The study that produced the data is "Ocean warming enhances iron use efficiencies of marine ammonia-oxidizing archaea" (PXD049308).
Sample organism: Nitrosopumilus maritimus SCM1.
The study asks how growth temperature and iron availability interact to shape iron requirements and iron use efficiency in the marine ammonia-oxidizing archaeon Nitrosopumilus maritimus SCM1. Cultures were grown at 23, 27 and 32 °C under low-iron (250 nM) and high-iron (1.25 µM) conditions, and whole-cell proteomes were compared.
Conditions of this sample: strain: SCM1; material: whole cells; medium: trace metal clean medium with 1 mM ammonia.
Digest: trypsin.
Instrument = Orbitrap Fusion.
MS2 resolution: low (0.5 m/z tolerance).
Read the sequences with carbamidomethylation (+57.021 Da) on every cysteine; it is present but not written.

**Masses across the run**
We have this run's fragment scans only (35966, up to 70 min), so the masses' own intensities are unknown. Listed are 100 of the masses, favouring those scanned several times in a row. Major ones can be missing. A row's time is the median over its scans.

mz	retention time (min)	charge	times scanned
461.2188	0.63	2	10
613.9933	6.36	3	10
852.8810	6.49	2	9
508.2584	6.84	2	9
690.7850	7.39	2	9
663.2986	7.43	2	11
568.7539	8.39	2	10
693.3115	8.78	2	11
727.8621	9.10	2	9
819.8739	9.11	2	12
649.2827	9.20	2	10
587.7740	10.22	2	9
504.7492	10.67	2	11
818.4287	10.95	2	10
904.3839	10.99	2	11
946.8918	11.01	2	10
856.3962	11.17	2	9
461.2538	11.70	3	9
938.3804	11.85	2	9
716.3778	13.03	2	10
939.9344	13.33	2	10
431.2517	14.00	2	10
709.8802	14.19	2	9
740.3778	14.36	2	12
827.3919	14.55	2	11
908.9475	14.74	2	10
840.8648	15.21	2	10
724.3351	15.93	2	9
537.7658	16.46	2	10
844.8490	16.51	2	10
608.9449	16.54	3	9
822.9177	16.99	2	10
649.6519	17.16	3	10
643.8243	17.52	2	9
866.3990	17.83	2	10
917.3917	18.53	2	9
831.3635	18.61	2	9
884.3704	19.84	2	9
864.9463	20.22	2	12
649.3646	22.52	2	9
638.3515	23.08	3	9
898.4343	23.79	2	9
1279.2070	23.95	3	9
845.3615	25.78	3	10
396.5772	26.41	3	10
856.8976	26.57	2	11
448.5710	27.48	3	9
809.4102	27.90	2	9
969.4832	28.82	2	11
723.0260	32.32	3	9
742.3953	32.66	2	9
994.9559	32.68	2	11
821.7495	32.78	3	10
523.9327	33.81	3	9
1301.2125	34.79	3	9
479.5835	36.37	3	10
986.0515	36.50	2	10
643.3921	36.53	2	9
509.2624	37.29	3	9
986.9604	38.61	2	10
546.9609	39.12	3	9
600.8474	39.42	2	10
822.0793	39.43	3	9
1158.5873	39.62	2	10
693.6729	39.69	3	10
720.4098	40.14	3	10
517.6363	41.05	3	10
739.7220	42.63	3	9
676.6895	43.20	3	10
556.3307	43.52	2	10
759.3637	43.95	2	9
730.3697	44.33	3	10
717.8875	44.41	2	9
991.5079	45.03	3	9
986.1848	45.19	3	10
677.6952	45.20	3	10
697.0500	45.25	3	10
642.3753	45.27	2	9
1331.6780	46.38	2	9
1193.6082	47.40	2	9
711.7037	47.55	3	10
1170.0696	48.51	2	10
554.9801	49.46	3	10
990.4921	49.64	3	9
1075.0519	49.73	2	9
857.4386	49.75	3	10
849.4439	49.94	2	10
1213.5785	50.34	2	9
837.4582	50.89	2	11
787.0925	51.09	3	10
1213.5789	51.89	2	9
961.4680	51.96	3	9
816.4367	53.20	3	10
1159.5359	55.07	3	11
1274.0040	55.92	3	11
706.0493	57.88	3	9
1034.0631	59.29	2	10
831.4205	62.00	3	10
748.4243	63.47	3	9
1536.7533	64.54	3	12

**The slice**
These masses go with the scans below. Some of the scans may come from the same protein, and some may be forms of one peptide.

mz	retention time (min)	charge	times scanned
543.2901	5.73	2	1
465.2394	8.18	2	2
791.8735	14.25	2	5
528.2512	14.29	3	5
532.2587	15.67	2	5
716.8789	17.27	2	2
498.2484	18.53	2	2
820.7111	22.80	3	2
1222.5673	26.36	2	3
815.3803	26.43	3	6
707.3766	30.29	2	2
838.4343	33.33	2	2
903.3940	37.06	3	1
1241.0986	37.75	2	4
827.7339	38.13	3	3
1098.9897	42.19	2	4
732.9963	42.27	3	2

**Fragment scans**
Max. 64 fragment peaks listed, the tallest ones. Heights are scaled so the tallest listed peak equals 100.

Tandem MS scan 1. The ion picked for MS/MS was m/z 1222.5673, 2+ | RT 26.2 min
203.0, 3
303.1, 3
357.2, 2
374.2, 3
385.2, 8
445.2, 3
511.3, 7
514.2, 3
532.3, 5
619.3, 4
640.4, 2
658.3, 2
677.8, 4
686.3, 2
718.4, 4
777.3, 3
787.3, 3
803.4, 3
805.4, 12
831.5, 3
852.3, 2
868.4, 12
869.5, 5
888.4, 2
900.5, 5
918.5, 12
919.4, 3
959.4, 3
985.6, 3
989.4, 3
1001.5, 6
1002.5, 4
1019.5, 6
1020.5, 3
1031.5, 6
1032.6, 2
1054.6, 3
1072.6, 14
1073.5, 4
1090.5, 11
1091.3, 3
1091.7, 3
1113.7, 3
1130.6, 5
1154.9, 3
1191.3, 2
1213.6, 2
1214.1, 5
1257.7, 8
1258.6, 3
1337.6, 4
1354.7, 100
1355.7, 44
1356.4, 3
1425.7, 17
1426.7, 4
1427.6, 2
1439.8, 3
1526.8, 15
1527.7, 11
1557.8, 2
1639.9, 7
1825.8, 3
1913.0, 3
Candidate peptides:
1. SPAEFSGEITAPPEYPMEHAQR: very strong
Protein: Sulfurtransferase (Nmar_0441, A9A5D8)
Peak annotations: y2 = 303.1; y3 = 374.2; b4 = 385.2; y4 = 511.3; b5-18 = 514.2; b5 = 532.3; b6 = 619.3; y5 = 640.4; b7-18 = 658.3; y11^2 = 677.8; a8 = 777.3; b8-18 = 787.3; b8 = 805.4; y7 = 868.4; y7 13C = 869.5; b9-18 = 900.5; b9 = 918.5; b9 13C = 919.4; b10-18 = 1001.5; b10 = 1019.5; b10 13C = 1020.5; y8 = 1031.5; y8 13C = 1032.6; b11-18 = 1072.6; b11-18 13C = 1073.5; b11 = 1090.5; y20^2 = 1130.6; prec-18^2 = 1213.6; y10 = 1257.7; y10 13C = 1258.6; y11-17 = 1337.6; y11 = 1354.7; y11 13C = 1355.7; y12 = 1425.7; y12 13C = 1426.7; y13 = 1526.8; y13 13C = 1527.7; y14 = 1639.9; y16 = 1825.8; y17 = 1913.0

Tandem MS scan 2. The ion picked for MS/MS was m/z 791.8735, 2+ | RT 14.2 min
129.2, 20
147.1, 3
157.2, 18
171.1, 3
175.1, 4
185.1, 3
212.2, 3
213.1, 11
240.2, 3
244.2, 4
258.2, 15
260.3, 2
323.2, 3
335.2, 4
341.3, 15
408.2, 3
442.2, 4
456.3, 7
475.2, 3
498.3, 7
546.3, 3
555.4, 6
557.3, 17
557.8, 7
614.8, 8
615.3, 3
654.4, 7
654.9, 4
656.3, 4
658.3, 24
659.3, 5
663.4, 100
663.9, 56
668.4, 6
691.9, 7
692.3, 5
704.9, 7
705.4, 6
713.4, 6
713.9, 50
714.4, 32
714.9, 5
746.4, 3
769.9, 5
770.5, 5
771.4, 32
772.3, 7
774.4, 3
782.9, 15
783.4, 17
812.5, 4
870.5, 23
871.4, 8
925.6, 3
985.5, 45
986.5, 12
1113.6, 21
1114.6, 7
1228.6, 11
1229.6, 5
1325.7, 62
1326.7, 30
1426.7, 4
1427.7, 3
Candidate peptides:
1. GVTPDKDVICYCR: very strong
Protein: Sulfurtransferase (Nmar_0441, A9A5D8)
Peak annotations: a2 = 129.2; b2 = 157.2; y1 = 175.1; b3-18 = 240.2; b3 = 258.2; y2 = 335.2; a5 = 442.2; y3 = 498.3; y8^2 = 557.3; y9^2 = 614.8; y4 = 658.3; y4 13C = 659.3; y10^2 = 663.4; b7 = 713.4; y11^2 = 713.9; y5 = 771.4; y5 13C = 772.3; prec-18^2 = 782.9; b8 = 812.5; y6 = 870.5; y6 13C = 871.4; b9 = 925.6; y7 = 985.5; y7 13C = 986.5; y8 = 1113.6; y8 13C = 1114.6; y9 = 1228.6; y9 13C = 1229.6; y10 = 1325.7; y10 13C = 1326.7; y11 = 1426.7; y11 13C = 1427.7

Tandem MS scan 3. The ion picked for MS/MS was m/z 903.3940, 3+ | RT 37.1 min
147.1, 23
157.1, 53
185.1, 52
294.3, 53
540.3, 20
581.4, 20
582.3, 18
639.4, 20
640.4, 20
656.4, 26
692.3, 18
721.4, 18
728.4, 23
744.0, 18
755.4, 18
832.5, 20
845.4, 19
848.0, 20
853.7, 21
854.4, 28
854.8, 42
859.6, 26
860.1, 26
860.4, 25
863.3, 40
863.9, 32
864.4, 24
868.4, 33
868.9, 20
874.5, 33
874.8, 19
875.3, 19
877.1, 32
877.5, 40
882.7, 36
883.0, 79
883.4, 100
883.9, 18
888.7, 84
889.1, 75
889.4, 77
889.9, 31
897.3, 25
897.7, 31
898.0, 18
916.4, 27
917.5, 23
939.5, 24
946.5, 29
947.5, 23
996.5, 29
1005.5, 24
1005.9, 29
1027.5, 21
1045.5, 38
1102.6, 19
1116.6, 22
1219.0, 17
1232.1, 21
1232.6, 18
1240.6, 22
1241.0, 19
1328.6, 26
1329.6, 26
Candidate peptides: unassigned

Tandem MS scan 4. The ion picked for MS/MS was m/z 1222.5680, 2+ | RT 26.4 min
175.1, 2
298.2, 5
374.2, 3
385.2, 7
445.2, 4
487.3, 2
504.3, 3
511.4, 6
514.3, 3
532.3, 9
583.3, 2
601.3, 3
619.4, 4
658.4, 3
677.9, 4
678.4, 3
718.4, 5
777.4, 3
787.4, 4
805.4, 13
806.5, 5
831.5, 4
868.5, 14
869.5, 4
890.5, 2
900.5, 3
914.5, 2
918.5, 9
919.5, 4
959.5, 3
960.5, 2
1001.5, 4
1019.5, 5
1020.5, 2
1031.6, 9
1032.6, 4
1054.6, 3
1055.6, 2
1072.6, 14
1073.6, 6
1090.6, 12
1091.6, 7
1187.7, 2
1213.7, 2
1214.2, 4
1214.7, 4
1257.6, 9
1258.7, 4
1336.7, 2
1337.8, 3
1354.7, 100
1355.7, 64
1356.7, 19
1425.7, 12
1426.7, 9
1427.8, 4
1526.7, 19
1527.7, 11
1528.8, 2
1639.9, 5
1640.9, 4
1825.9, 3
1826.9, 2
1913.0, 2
The same precursor as scan 1 and at about the same time. Recurring here: that scan's y10, y11, y11^2, y12, y13, y14, y16 and y17.
Candidate peptides:
1. SPAEFSGEITAPPEYPMEHAQR: very strong
Protein: Sulfurtransferase (Nmar_0441, A9A5D8)
Peak annotations: y1 = 175.1; y3 = 374.2; b4 = 385.2; a5 = 504.3; y4 = 511.4; b5-18 = 514.3; b5 = 532.3; b6-18 = 601.3; b6 = 619.4; b7-18 = 658.4; y11^2 = 677.9; a8 = 777.4; b8-18 = 787.4; b8 = 805.4; b8 13C = 806.5; y7 = 868.5; y7 13C = 869.5; a9 = 890.5; b9-18 = 900.5; b9 = 918.5; b9 13C = 919.5; b10-18 = 1001.5; b10 = 1019.5; b10 13C = 1020.5; y8 = 1031.6; y8 13C = 1032.6; b11-18 = 1072.6; b11-18 13C = 1073.6; b11 = 1090.6; b11 13C = 1091.6; b12 = 1187.7; prec-18^2 = 1213.7; y10 = 1257.6; y10 13C = 1258.7; y11-18 = 1336.7; y11-17 = 1337.8; y11 = 1354.7; y11 13C = 1355.7; y12 = 1425.7; y12 13C = 1426.7; y13 = 1526.7; y13 13C = 1527.7; y14 = 1639.9; y14 13C = 1640.9; y16 = 1825.9; y16 13C = 1826.9; y17 = 1913.0

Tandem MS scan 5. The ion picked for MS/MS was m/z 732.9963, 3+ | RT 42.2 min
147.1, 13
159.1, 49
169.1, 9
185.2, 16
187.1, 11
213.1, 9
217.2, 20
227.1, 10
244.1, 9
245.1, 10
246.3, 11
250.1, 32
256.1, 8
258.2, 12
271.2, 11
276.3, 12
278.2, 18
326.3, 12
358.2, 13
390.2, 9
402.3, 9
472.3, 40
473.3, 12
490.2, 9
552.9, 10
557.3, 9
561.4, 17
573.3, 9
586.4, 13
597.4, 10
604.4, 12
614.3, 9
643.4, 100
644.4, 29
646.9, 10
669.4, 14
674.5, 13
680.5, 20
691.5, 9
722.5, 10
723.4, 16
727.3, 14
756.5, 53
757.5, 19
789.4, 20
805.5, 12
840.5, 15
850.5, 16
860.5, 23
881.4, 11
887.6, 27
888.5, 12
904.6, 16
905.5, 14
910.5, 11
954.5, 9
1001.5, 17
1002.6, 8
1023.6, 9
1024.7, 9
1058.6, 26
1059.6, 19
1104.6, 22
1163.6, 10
Candidate peptides:
1. NYDGSWTEWGNMIGNPVEK: very strong
Protein: Sulfurtransferase (Nmar_0441, A9A5D8)
Peak annotations: y1 = 147.1; imm W = 159.1; a2 = 250.1; y2-18 = 258.2; y2 = 276.3; b2 = 278.2; y3-17 = 358.2; y4 = 472.3; y4 13C = 473.3; b9-18^2 = 561.4; y5 = 586.4; y6 = 643.4; y6 13C = 644.4; b11-18^2 = 646.9; b6 = 723.4; prec-18^3 = 727.3; y7 = 756.5; y7 13C = 757.5; y8 = 887.6; y8 13C = 888.5; y9 = 1001.5; y9 13C = 1002.6; y10 = 1058.6; y10 13C = 1059.6

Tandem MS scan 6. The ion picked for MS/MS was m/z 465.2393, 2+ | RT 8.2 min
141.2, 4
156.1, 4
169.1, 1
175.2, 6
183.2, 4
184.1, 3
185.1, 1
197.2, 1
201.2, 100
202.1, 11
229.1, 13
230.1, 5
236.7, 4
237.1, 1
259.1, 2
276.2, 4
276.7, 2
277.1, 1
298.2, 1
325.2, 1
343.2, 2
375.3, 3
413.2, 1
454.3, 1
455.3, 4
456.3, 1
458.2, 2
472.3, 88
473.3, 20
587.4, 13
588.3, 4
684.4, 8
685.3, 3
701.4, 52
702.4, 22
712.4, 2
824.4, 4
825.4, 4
Candidate peptides:
1. DINDPVTR: very strong
Protein: Sulfurtransferase (Nmar_0441, A9A5D8)
Peak annotations: y1 = 175.2; a2 = 201.2; b2 = 229.1; y4^2 = 236.7; y2-17 = 259.1; y2 = 276.2; b3 = 343.2; y3 = 375.3; y4-17 = 455.3; y4-17 13C = 456.3; b4 = 458.2; y4 = 472.3; y4 13C = 473.3; y5 = 587.4; y5 13C = 588.3; y6-17 = 684.4; y6-17 13C = 685.3; y6 = 701.4; y6 13C = 702.4

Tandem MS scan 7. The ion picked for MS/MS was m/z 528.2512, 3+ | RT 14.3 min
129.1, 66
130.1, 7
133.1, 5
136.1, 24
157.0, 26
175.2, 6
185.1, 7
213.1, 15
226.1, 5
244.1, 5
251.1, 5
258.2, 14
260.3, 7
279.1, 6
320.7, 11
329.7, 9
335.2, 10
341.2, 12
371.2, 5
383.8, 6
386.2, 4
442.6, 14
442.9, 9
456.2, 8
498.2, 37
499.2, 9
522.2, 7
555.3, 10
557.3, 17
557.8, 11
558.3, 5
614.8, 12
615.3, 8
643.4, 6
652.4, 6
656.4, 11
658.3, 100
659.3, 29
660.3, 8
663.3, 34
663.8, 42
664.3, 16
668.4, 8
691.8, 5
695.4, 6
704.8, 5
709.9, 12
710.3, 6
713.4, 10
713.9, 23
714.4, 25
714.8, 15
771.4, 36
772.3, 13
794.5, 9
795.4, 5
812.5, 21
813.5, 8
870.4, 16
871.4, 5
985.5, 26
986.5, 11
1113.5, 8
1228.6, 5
The same neutral mass as scan 2, at another charge and at about the same time. Recurring here: that scan's y6, y7, y8, y8^2, y9, y9^2, y10^2 and y11^2.
Candidate peptides:
1. GVTPDKDVICYCR: very strong
Protein: Sulfurtransferase (Nmar_0441, A9A5D8)
Peak annotations: a2 = 129.1; imm Y = 136.1; b2 = 157.0; y1 = 175.2; b3 = 258.2; y4^2 = 329.7; y2 = 335.2; y5^2 = 386.2; y10^3 = 442.6; y3 = 498.2; y3 13C = 499.2; prec-18^3 = 522.2; y8^2 = 557.3; y9^2 = 614.8; y4 = 658.3; y4 13C = 659.3; y10^2 = 663.8; b7-18 = 695.4; b7 = 713.4; y11^2 = 713.9; y5 = 771.4; y5 13C = 772.3; b8-18 = 794.5; b8 = 812.5; b8 13C = 813.5; y6 = 870.4; y6 13C = 871.4; y7 = 985.5; y7 13C = 986.5; y8 = 1113.5; y9 = 1228.6

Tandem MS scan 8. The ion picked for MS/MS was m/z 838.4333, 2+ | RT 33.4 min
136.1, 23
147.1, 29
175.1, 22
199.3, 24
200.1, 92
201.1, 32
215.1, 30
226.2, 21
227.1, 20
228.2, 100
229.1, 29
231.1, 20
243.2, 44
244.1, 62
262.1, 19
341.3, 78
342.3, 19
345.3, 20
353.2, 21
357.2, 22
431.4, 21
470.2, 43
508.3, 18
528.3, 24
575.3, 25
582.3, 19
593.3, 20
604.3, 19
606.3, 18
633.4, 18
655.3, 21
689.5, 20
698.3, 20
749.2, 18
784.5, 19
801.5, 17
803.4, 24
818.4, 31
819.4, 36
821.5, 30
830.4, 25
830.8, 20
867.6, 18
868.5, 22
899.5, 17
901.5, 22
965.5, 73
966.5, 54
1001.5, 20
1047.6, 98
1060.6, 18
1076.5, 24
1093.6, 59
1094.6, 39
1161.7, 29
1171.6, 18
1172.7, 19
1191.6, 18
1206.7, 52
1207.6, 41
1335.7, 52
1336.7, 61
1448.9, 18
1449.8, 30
Candidate peptides:
1. NLIELQFEDTQTPK: very strong
Protein: Uncharacterized protein (Nmar_1476, A9A4R8)
Peak annotations: y1 = 147.1; a2 = 200.1; y2-18 = 226.2; b2 = 228.2; y2 = 244.1; b3 = 341.3; y3 = 345.3; b4 = 470.2; y6 = 689.5; y7-17 = 801.5; y7 = 818.4; y8 = 965.5; y8 13C = 966.5; y9-17 = 1076.5; y9 = 1093.6; y9 13C = 1094.6; y10 = 1206.7; y10 13C = 1207.6; y11 = 1335.7; y12 = 1448.9

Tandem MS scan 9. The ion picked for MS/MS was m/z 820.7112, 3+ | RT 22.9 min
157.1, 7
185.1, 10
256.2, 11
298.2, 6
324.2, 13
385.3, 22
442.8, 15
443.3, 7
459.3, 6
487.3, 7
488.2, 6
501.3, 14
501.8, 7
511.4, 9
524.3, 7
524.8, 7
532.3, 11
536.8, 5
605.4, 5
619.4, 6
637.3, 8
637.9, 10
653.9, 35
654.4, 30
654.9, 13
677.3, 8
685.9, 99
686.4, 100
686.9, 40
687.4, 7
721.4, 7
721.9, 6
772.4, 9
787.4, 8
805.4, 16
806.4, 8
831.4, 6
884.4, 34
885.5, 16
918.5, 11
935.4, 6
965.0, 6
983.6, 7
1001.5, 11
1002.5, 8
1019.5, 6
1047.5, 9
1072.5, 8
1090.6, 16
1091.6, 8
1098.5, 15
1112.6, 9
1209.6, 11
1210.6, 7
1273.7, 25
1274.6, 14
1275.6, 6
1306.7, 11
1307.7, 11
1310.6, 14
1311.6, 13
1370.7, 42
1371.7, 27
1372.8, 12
Against scan 4, this peptide measures about 15.99 Da heavier. The peaks in common include scan 4's b4, b5, b6, b8, b9, b10, b11 and y4. Moved by the same mass, divided by the ion's charge: scan 4's y7 to 884.4, y8 to 1047.5, y10 to 1273.7, y11 to 1370.7, y11^2 to 685.9.
Candidate peptides:
1. SPAEFSGEITAPPEYPM(+15.99)EHAQR: very strong
Protein: Sulfurtransferase (Nmar_0441, A9A5D8)
Peak annotations: b2 = 185.1; b3 = 256.2; b4 = 385.3; y7^2 = 442.8; y4 = 511.4; y8^2 = 524.3; b5 = 532.3; b11-18^2 = 536.8; b6 = 619.4; y10^2 = 637.3; y11^2 = 685.9; y12^2 = 721.4; y6 = 787.4; b8 = 805.4; b8 13C = 806.4; y7 = 884.4; y7 13C = 885.5; b9 = 918.5; y17^2 = 965.0; b10-18 = 1001.5; b10-18 13C = 1002.5; b10 = 1019.5; y8 = 1047.5; b11-18 = 1072.5; b11 = 1090.6; b11 13C = 1091.6; y10 = 1273.7; y10 13C = 1274.6; y11 = 1370.7; y11 13C = 1371.7

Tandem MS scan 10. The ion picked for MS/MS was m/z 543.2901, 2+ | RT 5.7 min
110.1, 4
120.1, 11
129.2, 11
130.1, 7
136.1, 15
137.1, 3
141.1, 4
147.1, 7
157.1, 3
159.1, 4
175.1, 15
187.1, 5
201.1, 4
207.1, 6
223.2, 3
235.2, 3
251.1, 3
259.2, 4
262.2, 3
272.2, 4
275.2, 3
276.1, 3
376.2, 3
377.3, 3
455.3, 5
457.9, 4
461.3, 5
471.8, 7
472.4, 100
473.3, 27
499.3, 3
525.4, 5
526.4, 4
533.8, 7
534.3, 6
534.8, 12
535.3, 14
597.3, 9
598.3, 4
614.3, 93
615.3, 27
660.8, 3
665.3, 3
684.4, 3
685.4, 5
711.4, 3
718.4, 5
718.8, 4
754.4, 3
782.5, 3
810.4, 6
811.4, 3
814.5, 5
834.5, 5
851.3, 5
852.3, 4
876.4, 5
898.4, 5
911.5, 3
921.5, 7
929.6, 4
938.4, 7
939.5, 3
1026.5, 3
Compared with scan 6, this peptide measures about 156.10 Da heavier. The peaks in common include scan 6's y1, y2 and y4. Shifted by that mass: that scan's b3 to 499.3 (b4 here), b4 to 614.3 (b5 here).
Candidate peptides:
1. RDINDPVTR: very strong
Protein: Sulfurtransferase (Nmar_0441, A9A5D8)
Peak annotations: a1 = 129.2; y1-18 = 157.1; y1 = 175.1; y2-17 = 259.2; b2 = 272.2; y2 = 276.1; y4-17 = 455.3; y4 = 472.4; y4 13C = 473.3; b4 = 499.3; prec-18^2 = 534.3; b5-17 = 597.3; b5-17 13C = 598.3; b5 = 614.3; b5 13C = 615.3; y6-17 = 684.4; b6 = 711.4; a7 = 782.5; b7 = 810.4; b7 13C = 811.4; y7 = 814.5; y8 = 929.6

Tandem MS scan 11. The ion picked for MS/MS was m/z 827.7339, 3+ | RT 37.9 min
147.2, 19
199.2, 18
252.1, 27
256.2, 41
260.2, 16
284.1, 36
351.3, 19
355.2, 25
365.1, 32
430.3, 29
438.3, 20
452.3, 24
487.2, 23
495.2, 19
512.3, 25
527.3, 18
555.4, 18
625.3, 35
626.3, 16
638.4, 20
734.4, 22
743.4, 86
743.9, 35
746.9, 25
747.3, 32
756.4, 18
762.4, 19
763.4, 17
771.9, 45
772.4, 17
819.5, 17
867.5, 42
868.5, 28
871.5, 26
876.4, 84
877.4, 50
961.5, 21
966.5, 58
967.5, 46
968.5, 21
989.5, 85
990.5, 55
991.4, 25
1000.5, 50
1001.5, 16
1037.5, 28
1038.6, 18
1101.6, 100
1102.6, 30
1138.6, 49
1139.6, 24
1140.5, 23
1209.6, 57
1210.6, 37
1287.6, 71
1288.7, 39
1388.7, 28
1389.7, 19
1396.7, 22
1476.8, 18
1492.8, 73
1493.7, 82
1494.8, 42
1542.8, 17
Candidate peptides:
1. GGHIPDANNIPWATAVNDADGTFK: very strong
Protein: Sulfurtransferase (Nmar_0441, A9A5D8)
Peak annotations: y1 = 147.2; b3 = 252.1; b4 = 365.1; y4 = 452.3; b10^2 = 495.2; y6 = 638.4; a8 = 734.4; y14^2 = 747.3; b8 = 762.4; y8 = 867.5; y8 13C = 868.5; b9 = 876.4; b9 13C = 877.4; y9 = 966.5; y9 13C = 967.5; b10 = 989.5; b10 13C = 990.5; y10 = 1037.5; y10 13C = 1038.6; y11 = 1138.6; y11 13C = 1139.6; y12 = 1209.6; y12 13C = 1210.6; y14 = 1492.8; y14 13C = 1493.7

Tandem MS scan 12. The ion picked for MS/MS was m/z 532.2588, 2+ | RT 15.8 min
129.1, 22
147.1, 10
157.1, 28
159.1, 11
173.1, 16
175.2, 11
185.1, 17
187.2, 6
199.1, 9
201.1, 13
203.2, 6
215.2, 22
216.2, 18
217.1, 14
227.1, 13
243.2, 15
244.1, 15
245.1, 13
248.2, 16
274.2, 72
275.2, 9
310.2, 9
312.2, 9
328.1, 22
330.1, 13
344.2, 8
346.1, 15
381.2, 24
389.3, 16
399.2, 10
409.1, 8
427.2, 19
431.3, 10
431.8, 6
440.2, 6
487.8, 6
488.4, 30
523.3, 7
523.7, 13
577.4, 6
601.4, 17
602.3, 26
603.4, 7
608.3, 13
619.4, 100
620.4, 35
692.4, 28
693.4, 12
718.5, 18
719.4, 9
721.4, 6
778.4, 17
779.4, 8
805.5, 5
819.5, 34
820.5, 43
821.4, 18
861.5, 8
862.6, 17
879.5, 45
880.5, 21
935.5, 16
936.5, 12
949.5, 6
Candidate peptides:
1. EDTVMVDVR: very strong
Protein: Sulfurtransferase (Nmar_0441, A9A5D8)
Peak annotations: y1-18 = 157.1; y1 = 175.2; b2-18 = 227.1; b2 = 245.1; y2 = 274.2; y5^2 = 310.2; b3-18 = 328.1; b3 = 346.1; y3 = 389.3; b4-18 = 427.2; y4 = 488.4; prec-18^2 = 523.3; y5-18 = 601.4; y5-17 = 602.3; y5-17 13C = 603.4; y5 = 619.4; y5 13C = 620.4; y6 = 718.5; y6 13C = 719.4; y7 = 819.5; a8 = 861.5

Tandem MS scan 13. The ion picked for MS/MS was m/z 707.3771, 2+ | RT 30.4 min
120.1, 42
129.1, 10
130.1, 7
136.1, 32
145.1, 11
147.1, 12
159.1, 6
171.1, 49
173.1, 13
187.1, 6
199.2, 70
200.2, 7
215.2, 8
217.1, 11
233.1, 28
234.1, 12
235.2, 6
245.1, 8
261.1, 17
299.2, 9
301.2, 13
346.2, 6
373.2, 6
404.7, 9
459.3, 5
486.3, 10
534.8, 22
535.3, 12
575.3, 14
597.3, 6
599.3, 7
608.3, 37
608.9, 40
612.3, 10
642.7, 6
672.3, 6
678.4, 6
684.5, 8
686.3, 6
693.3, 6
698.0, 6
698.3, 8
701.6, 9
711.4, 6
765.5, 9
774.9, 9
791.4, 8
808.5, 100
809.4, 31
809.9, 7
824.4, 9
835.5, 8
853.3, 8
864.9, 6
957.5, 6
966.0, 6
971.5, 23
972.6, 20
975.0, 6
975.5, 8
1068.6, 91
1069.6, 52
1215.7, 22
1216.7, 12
Candidate peptides:
1. VVFPYPNSYISK: very strong
Protein: Uncharacterized protein (Nmar_1476, A9A4R8)
Peak annotations: imm F = 120.1; y1-18 = 129.1; imm Y = 136.1; y1 = 147.1; a2 = 171.1; b2 = 199.2; y2-17 = 217.1; b3 = 346.2; y7^2 = 404.7; y8^2 = 486.3; y9^2 = 534.8; y5 = 597.3; y10-18^2 = 599.3; y10^2 = 608.3; b6-17 = 686.3; prec-18^2 = 698.3; y6 = 711.4; y7-17 = 791.4; y7 = 808.5; y7 13C = 809.4; y8 = 971.5; y9 = 1068.6; y9 13C = 1069.6; y10 = 1215.7; y10 13C = 1216.7

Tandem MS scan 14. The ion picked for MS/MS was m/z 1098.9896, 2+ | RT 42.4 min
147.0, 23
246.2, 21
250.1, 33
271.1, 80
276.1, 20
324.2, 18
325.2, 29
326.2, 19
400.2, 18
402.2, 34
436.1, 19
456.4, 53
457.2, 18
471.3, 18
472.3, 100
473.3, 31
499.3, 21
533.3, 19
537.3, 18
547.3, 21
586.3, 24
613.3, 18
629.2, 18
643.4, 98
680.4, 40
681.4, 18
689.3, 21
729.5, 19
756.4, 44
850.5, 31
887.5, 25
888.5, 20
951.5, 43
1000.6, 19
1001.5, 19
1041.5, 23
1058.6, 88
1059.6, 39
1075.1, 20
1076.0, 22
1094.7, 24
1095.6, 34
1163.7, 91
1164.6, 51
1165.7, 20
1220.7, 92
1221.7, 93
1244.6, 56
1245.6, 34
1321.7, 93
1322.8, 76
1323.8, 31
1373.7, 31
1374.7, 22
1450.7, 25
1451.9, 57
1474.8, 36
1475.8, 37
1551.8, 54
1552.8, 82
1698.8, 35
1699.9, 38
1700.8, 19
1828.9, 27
Same neutral mass as scan 5, in a different charge state and at about the same time. The peaks in common include that scan's y1, y2, y4, y5, y6, y7, y8 and y10.
Candidate peptides:
1. NYDGSWTEWGNMIGNPVEK: very strong
Protein: Sulfurtransferase (Nmar_0441, A9A5D8)
Peak annotations: y1 = 147.0; a2 = 250.1; y2 = 276.1; y4 = 472.3; y4 13C = 473.3; b5 = 537.3; y5 = 586.3; y6 = 643.4; y7 = 756.4; y8 = 887.5; y10-17 = 1041.5; y10 = 1058.6; y10 13C = 1059.6; y11 = 1244.6; y11 13C = 1245.6; y12 = 1373.7; y12 13C = 1374.7; y13 = 1474.8; y13 13C = 1475.8

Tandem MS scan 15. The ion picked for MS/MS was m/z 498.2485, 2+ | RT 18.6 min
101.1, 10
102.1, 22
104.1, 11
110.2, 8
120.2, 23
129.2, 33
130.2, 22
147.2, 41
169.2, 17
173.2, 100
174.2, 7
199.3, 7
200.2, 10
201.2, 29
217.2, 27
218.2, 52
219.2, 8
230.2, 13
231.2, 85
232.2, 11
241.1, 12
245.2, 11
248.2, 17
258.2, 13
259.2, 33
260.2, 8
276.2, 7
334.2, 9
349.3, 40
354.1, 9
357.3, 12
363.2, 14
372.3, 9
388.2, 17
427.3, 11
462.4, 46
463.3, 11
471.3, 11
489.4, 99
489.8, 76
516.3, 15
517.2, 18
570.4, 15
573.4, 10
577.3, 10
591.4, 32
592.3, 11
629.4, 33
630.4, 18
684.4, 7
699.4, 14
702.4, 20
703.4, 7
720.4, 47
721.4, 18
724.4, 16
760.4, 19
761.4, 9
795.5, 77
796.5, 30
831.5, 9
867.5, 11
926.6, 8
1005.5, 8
Candidate peptides:
1. QFEELMAK: very strong
Protein: Sulfurtransferase (Nmar_0441, A9A5D8)
Peak annotations: a1 = 101.1; imm M = 104.1; imm F = 120.2; y1-18 = 129.2; y1 = 147.2; y2-18 = 200.2; y2-17 = 201.2; y2 = 218.2; a2 = 248.2; b2-18 = 258.2; b2-17 = 259.2; b2 = 276.2; y3 = 349.3; b3-17 = 388.2; y4 = 462.4; y4 13C = 463.3; prec-18^2 = 489.4; b4-18 = 516.3; b4-17 = 517.2; y5-18 = 573.4; y5 = 591.4; y5 13C = 592.3; b5-18 = 629.4; y6-18 = 702.4; y6 = 720.4; y6 13C = 721.4; b6-18 = 760.4; b7-18 = 831.5; y7 = 867.5

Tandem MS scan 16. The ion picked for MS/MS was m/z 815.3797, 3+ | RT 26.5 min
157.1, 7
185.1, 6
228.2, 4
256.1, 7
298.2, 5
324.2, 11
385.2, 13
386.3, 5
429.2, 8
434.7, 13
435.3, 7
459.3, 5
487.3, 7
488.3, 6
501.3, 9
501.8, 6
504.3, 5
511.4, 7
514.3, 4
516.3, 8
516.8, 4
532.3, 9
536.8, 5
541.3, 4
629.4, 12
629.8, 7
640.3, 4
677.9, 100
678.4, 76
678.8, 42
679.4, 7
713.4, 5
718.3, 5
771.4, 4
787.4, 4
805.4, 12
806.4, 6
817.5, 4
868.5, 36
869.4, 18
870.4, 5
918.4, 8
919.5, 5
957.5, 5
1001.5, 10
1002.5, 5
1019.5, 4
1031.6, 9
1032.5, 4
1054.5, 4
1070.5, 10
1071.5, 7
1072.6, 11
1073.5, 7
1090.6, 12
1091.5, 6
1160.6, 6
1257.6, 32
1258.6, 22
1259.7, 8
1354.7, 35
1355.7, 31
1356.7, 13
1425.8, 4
The same neutral mass as scan 1, at another charge and at about the same time. Shared peaks include scan 1's y4, y5, y7, y8, y10, y11, y11^2 and y12.
Candidate peptides:
1. SPAEFSGEITAPPEYPMEHAQR: very strong
Protein: Sulfurtransferase (Nmar_0441, A9A5D8)
Peak annotations: b2 = 185.1; a3 = 228.2; b3 = 256.1; b4 = 385.2; y7^2 = 434.7; y4 = 511.4; b5-18 = 514.3; y8^2 = 516.3; b5 = 532.3; y10^2 = 629.4; y5 = 640.3; y11^2 = 677.9; y12^2 = 713.4; y6 = 771.4; b8-18 = 787.4; b8 = 805.4; b8 13C = 806.4; y7 = 868.5; y7 13C = 869.4; b9 = 918.4; b9 13C = 919.5; b10-18 = 1001.5; b10-18 13C = 1002.5; b10 = 1019.5; y8 = 1031.6; y8 13C = 1032.5; b11-18 = 1072.6; b11-18 13C = 1073.5; b11 = 1090.6; b11 13C = 1091.5; y9 = 1160.6; y10 = 1257.6; y10 13C = 1258.6; y11 = 1354.7; y11 13C = 1355.7; y12 = 1425.8

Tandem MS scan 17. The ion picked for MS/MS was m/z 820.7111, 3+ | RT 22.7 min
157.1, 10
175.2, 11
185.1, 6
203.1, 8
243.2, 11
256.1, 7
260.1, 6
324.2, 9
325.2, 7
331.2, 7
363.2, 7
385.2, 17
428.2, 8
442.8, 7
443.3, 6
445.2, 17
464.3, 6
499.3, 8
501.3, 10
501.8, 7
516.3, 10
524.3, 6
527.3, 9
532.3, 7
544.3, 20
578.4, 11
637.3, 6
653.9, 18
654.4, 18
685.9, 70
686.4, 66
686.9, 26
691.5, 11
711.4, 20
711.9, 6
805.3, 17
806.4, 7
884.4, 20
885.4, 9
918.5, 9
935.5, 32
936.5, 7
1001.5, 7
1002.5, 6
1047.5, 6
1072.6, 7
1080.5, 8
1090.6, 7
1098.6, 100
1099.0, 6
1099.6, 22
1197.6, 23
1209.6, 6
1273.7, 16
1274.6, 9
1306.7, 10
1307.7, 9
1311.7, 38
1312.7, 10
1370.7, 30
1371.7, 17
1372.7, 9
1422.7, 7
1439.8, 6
The same precursor as scan 9 and at about the same time. Recurring here: that scan's y7, y7^2, y8, y8^2, y10, y10^2, y11 and y11^2.
Candidate peptides:
1. SPAEFSGEITAPPEYPM(+15.99)EHAQR: strong
Protein: Sulfurtransferase (Nmar_0441, A9A5D8)
Peak annotations: a2 or y1-18 = 157.1; y1 = 175.2; b2 = 185.1; b3 = 256.1; b4 = 385.2; y7^2 = 442.8; y8^2 = 524.3; b5 = 532.3; y10^2 = 637.3; y11^2 = 685.9; b8 = 805.3; b8 13C = 806.4; y7 = 884.4; y7 13C = 885.4; b9 = 918.5; b10-18 = 1001.5; y8 = 1047.5; b11-18 = 1072.6; b11 = 1090.6; y10 = 1273.7; y10 13C = 1274.6; y11 = 1370.7; y11 13C = 1371.7

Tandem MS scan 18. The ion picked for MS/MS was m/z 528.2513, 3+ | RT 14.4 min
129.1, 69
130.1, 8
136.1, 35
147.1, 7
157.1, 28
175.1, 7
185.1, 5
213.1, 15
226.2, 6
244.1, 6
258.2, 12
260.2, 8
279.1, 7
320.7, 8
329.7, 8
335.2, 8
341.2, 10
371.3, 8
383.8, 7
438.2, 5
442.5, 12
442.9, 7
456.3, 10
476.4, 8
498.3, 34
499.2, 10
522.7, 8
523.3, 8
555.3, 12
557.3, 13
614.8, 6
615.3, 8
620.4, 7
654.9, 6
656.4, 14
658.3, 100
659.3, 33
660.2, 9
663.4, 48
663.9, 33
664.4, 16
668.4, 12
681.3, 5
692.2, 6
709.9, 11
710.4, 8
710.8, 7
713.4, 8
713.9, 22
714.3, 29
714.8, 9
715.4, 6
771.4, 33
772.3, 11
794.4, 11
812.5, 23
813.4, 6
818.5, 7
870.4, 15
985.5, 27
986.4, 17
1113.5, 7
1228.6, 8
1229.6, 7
The same precursor as scan 7 and at about the same time. Shared peaks include scan 7's y7, y8, y8^2, y9, y9^2, y10^2, y10^3 and y11^2.
Candidate peptides:
1. GVTPDKDVICYCR: very strong
Protein: Sulfurtransferase (Nmar_0441, A9A5D8)
Peak annotations: a2 = 129.1; imm Y = 136.1; b2 = 157.1; y1 = 175.1; b3 = 258.2; y4^2 = 329.7; y2 = 335.2; y10^3 = 442.9; y11^3 = 476.4; y3 = 498.3; y3 13C = 499.2; y8^2 = 557.3; y9^2 = 615.3; y4 = 658.3; y4 13C = 659.3; y10^2 = 663.4; b7 = 713.4; y11^2 = 713.9; y5 = 771.4; y5 13C = 772.3; b8-18 = 794.4; b8 = 812.5; b8 13C = 813.4; y6 = 870.4; y7 = 985.5; y7 13C = 986.4; y8 = 1113.5; y9 = 1228.6; y9 13C = 1229.6

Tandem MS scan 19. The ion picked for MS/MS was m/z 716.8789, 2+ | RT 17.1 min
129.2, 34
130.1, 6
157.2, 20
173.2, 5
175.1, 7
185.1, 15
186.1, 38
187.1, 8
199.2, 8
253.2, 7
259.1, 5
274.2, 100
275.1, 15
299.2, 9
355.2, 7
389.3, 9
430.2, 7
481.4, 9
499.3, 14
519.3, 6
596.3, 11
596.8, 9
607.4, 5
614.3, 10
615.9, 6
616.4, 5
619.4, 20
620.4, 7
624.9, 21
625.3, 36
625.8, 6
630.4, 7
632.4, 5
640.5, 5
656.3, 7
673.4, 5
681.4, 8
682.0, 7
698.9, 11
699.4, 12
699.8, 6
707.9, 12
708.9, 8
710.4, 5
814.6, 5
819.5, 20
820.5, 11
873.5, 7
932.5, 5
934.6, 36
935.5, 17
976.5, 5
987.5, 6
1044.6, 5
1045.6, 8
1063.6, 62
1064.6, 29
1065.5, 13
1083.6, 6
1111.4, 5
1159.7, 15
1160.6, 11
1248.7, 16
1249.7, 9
Compared with scan 12, this peptide measures about 369.24 Da heavier. Recurring here: that scan's y1, y2, y3, y5 and y7. Shifted by that mass: scan 12's b2 to 614.3 (b6 here).
Candidate peptides:
1. ALGKEDTVMVDVR: very strong
Protein: Sulfurtransferase (Nmar_0441, A9A5D8)
Peak annotations: a2 or y1-18 = 157.2; y1 = 175.1; b2 = 185.1; y2 = 274.2; y3 = 389.3; b5-18 = 481.4; b5 = 499.3; b6-18 or y10^2 = 596.3; b6 = 614.3; y11-18^2 = 615.9; y5 = 619.4; y5 13C = 620.4; y11^2 = 625.3; y12^2 = 681.4; prec-18^2 = 707.9; b8 = 814.6; y7 = 819.5; y7 13C = 820.5; y8 = 934.6; y8 13C = 935.5; b10 = 1044.6; y9-18 = 1045.6; y9 = 1063.6; y9 13C = 1064.6; b11 = 1159.7; b11 13C = 1160.6; y11 = 1248.7; y11 13C = 1249.7

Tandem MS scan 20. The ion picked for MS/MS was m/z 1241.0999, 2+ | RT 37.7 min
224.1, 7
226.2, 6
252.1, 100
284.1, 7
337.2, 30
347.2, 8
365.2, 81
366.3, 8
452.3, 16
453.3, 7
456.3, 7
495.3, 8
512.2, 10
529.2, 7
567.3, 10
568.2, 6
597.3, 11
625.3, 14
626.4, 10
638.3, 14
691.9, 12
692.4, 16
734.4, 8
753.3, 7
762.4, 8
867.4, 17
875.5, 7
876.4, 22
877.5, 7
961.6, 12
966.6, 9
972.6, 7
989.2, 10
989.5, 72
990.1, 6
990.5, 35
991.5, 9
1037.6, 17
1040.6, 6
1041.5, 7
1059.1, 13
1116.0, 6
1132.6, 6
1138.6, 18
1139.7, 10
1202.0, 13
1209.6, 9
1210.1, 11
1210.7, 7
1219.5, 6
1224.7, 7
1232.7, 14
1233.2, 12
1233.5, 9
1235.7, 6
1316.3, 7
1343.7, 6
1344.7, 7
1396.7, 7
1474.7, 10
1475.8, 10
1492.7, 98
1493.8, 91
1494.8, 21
The same neutral mass as scan 11, at another charge and at about the same time. Recurring here: scan 11's y4, y6, y8, y9, y10, y11, y12 and y14.
Candidate peptides:
1. GGHIPDANNIPWATAVNDADGTFK: very strong
Protein: Sulfurtransferase (Nmar_0441, A9A5D8)
Peak annotations: a3 = 224.1; b3 = 252.1; a4 = 337.2; b4-18 = 347.2; b4 = 365.2; b4 13C = 366.3; y4 = 452.3; y4 13C = 453.3; y5 = 567.3; y6 = 638.3; a8 = 734.4; y7 = 753.3; b8 = 762.4; y8 = 867.4; b9 = 876.4; b9 13C = 877.5; a10 = 961.6; y9 = 966.6; b10-17 = 972.6; b10 = 989.5; y10 = 1037.6; y20^2 = 1059.1; y11 = 1138.6; y11 13C = 1139.7; y12 = 1209.6; b13 = 1343.7; y14-18 = 1474.7; y14-18 13C = 1475.8; y14 = 1492.7; y14 13C = 1493.8

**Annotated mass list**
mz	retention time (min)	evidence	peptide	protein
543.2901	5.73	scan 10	RDINDPVTR	Sulfurtransferase (A9A5D8)
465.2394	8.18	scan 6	DINDPVTR	Sulfurtransferase (A9A5D8)
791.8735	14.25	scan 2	GVTPDKDVICYCR	Sulfurtransferase (A9A5D8)
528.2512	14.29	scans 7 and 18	GVTPDKDVICYCR	Sulfurtransferase (A9A5D8)
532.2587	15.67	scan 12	EDTVMVDVR	Sulfurtransferase (A9A5D8)
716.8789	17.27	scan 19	ALGKEDTVMVDVR	Sulfurtransferase (A9A5D8)
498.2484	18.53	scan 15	QFEELMAK	Sulfurtransferase (A9A5D8)
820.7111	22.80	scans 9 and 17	SPAEFSGEITAPPEYPM(+15.99)EHAQR	Sulfurtransferase (A9A5D8)
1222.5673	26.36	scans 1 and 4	SPAEFSGEITAPPEYPMEHAQR	Sulfurtransferase (A9A5D8)
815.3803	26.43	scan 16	SPAEFSGEITAPPEYPMEHAQR	Sulfurtransferase (A9A5D8)
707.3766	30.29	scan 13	VVFPYPNSYISK	Uncharacterized protein (A9A4R8)
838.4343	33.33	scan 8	NLIELQFEDTQTPK	Uncharacterized protein (A9A4R8)
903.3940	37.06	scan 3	not assigned	-
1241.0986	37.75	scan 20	GGHIPDANNIPWATAVNDADGTFK	Sulfurtransferase (A9A5D8)
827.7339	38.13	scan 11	GGHIPDANNIPWATAVNDADGTFK	Sulfurtransferase (A9A5D8)
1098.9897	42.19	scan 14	NYDGSWTEWGNMIGNPVEK	Sulfurtransferase (A9A5D8)
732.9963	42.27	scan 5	NYDGSWTEWGNMIGNPVEK	Sulfurtransferase (A9A5D8)

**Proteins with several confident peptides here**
- Scans 1, 2, 4, 5, 6, 7, 9, 10, 11, 12, 14, 15, 16, 17, 18, 19 and 20: 9 peptides of Sulfurtransferase (Nmar_0441, A9A5D8). These scans cover residues 52-60, 67-74, 157-215, 228-240 and 263-281 of its 281 residues.
- Scans 8 and 13: 2 peptides of Uncharacterized protein (Nmar_1476, A9A4R8). These scans cover residues 47-60 and 281-292 of its 309 residues.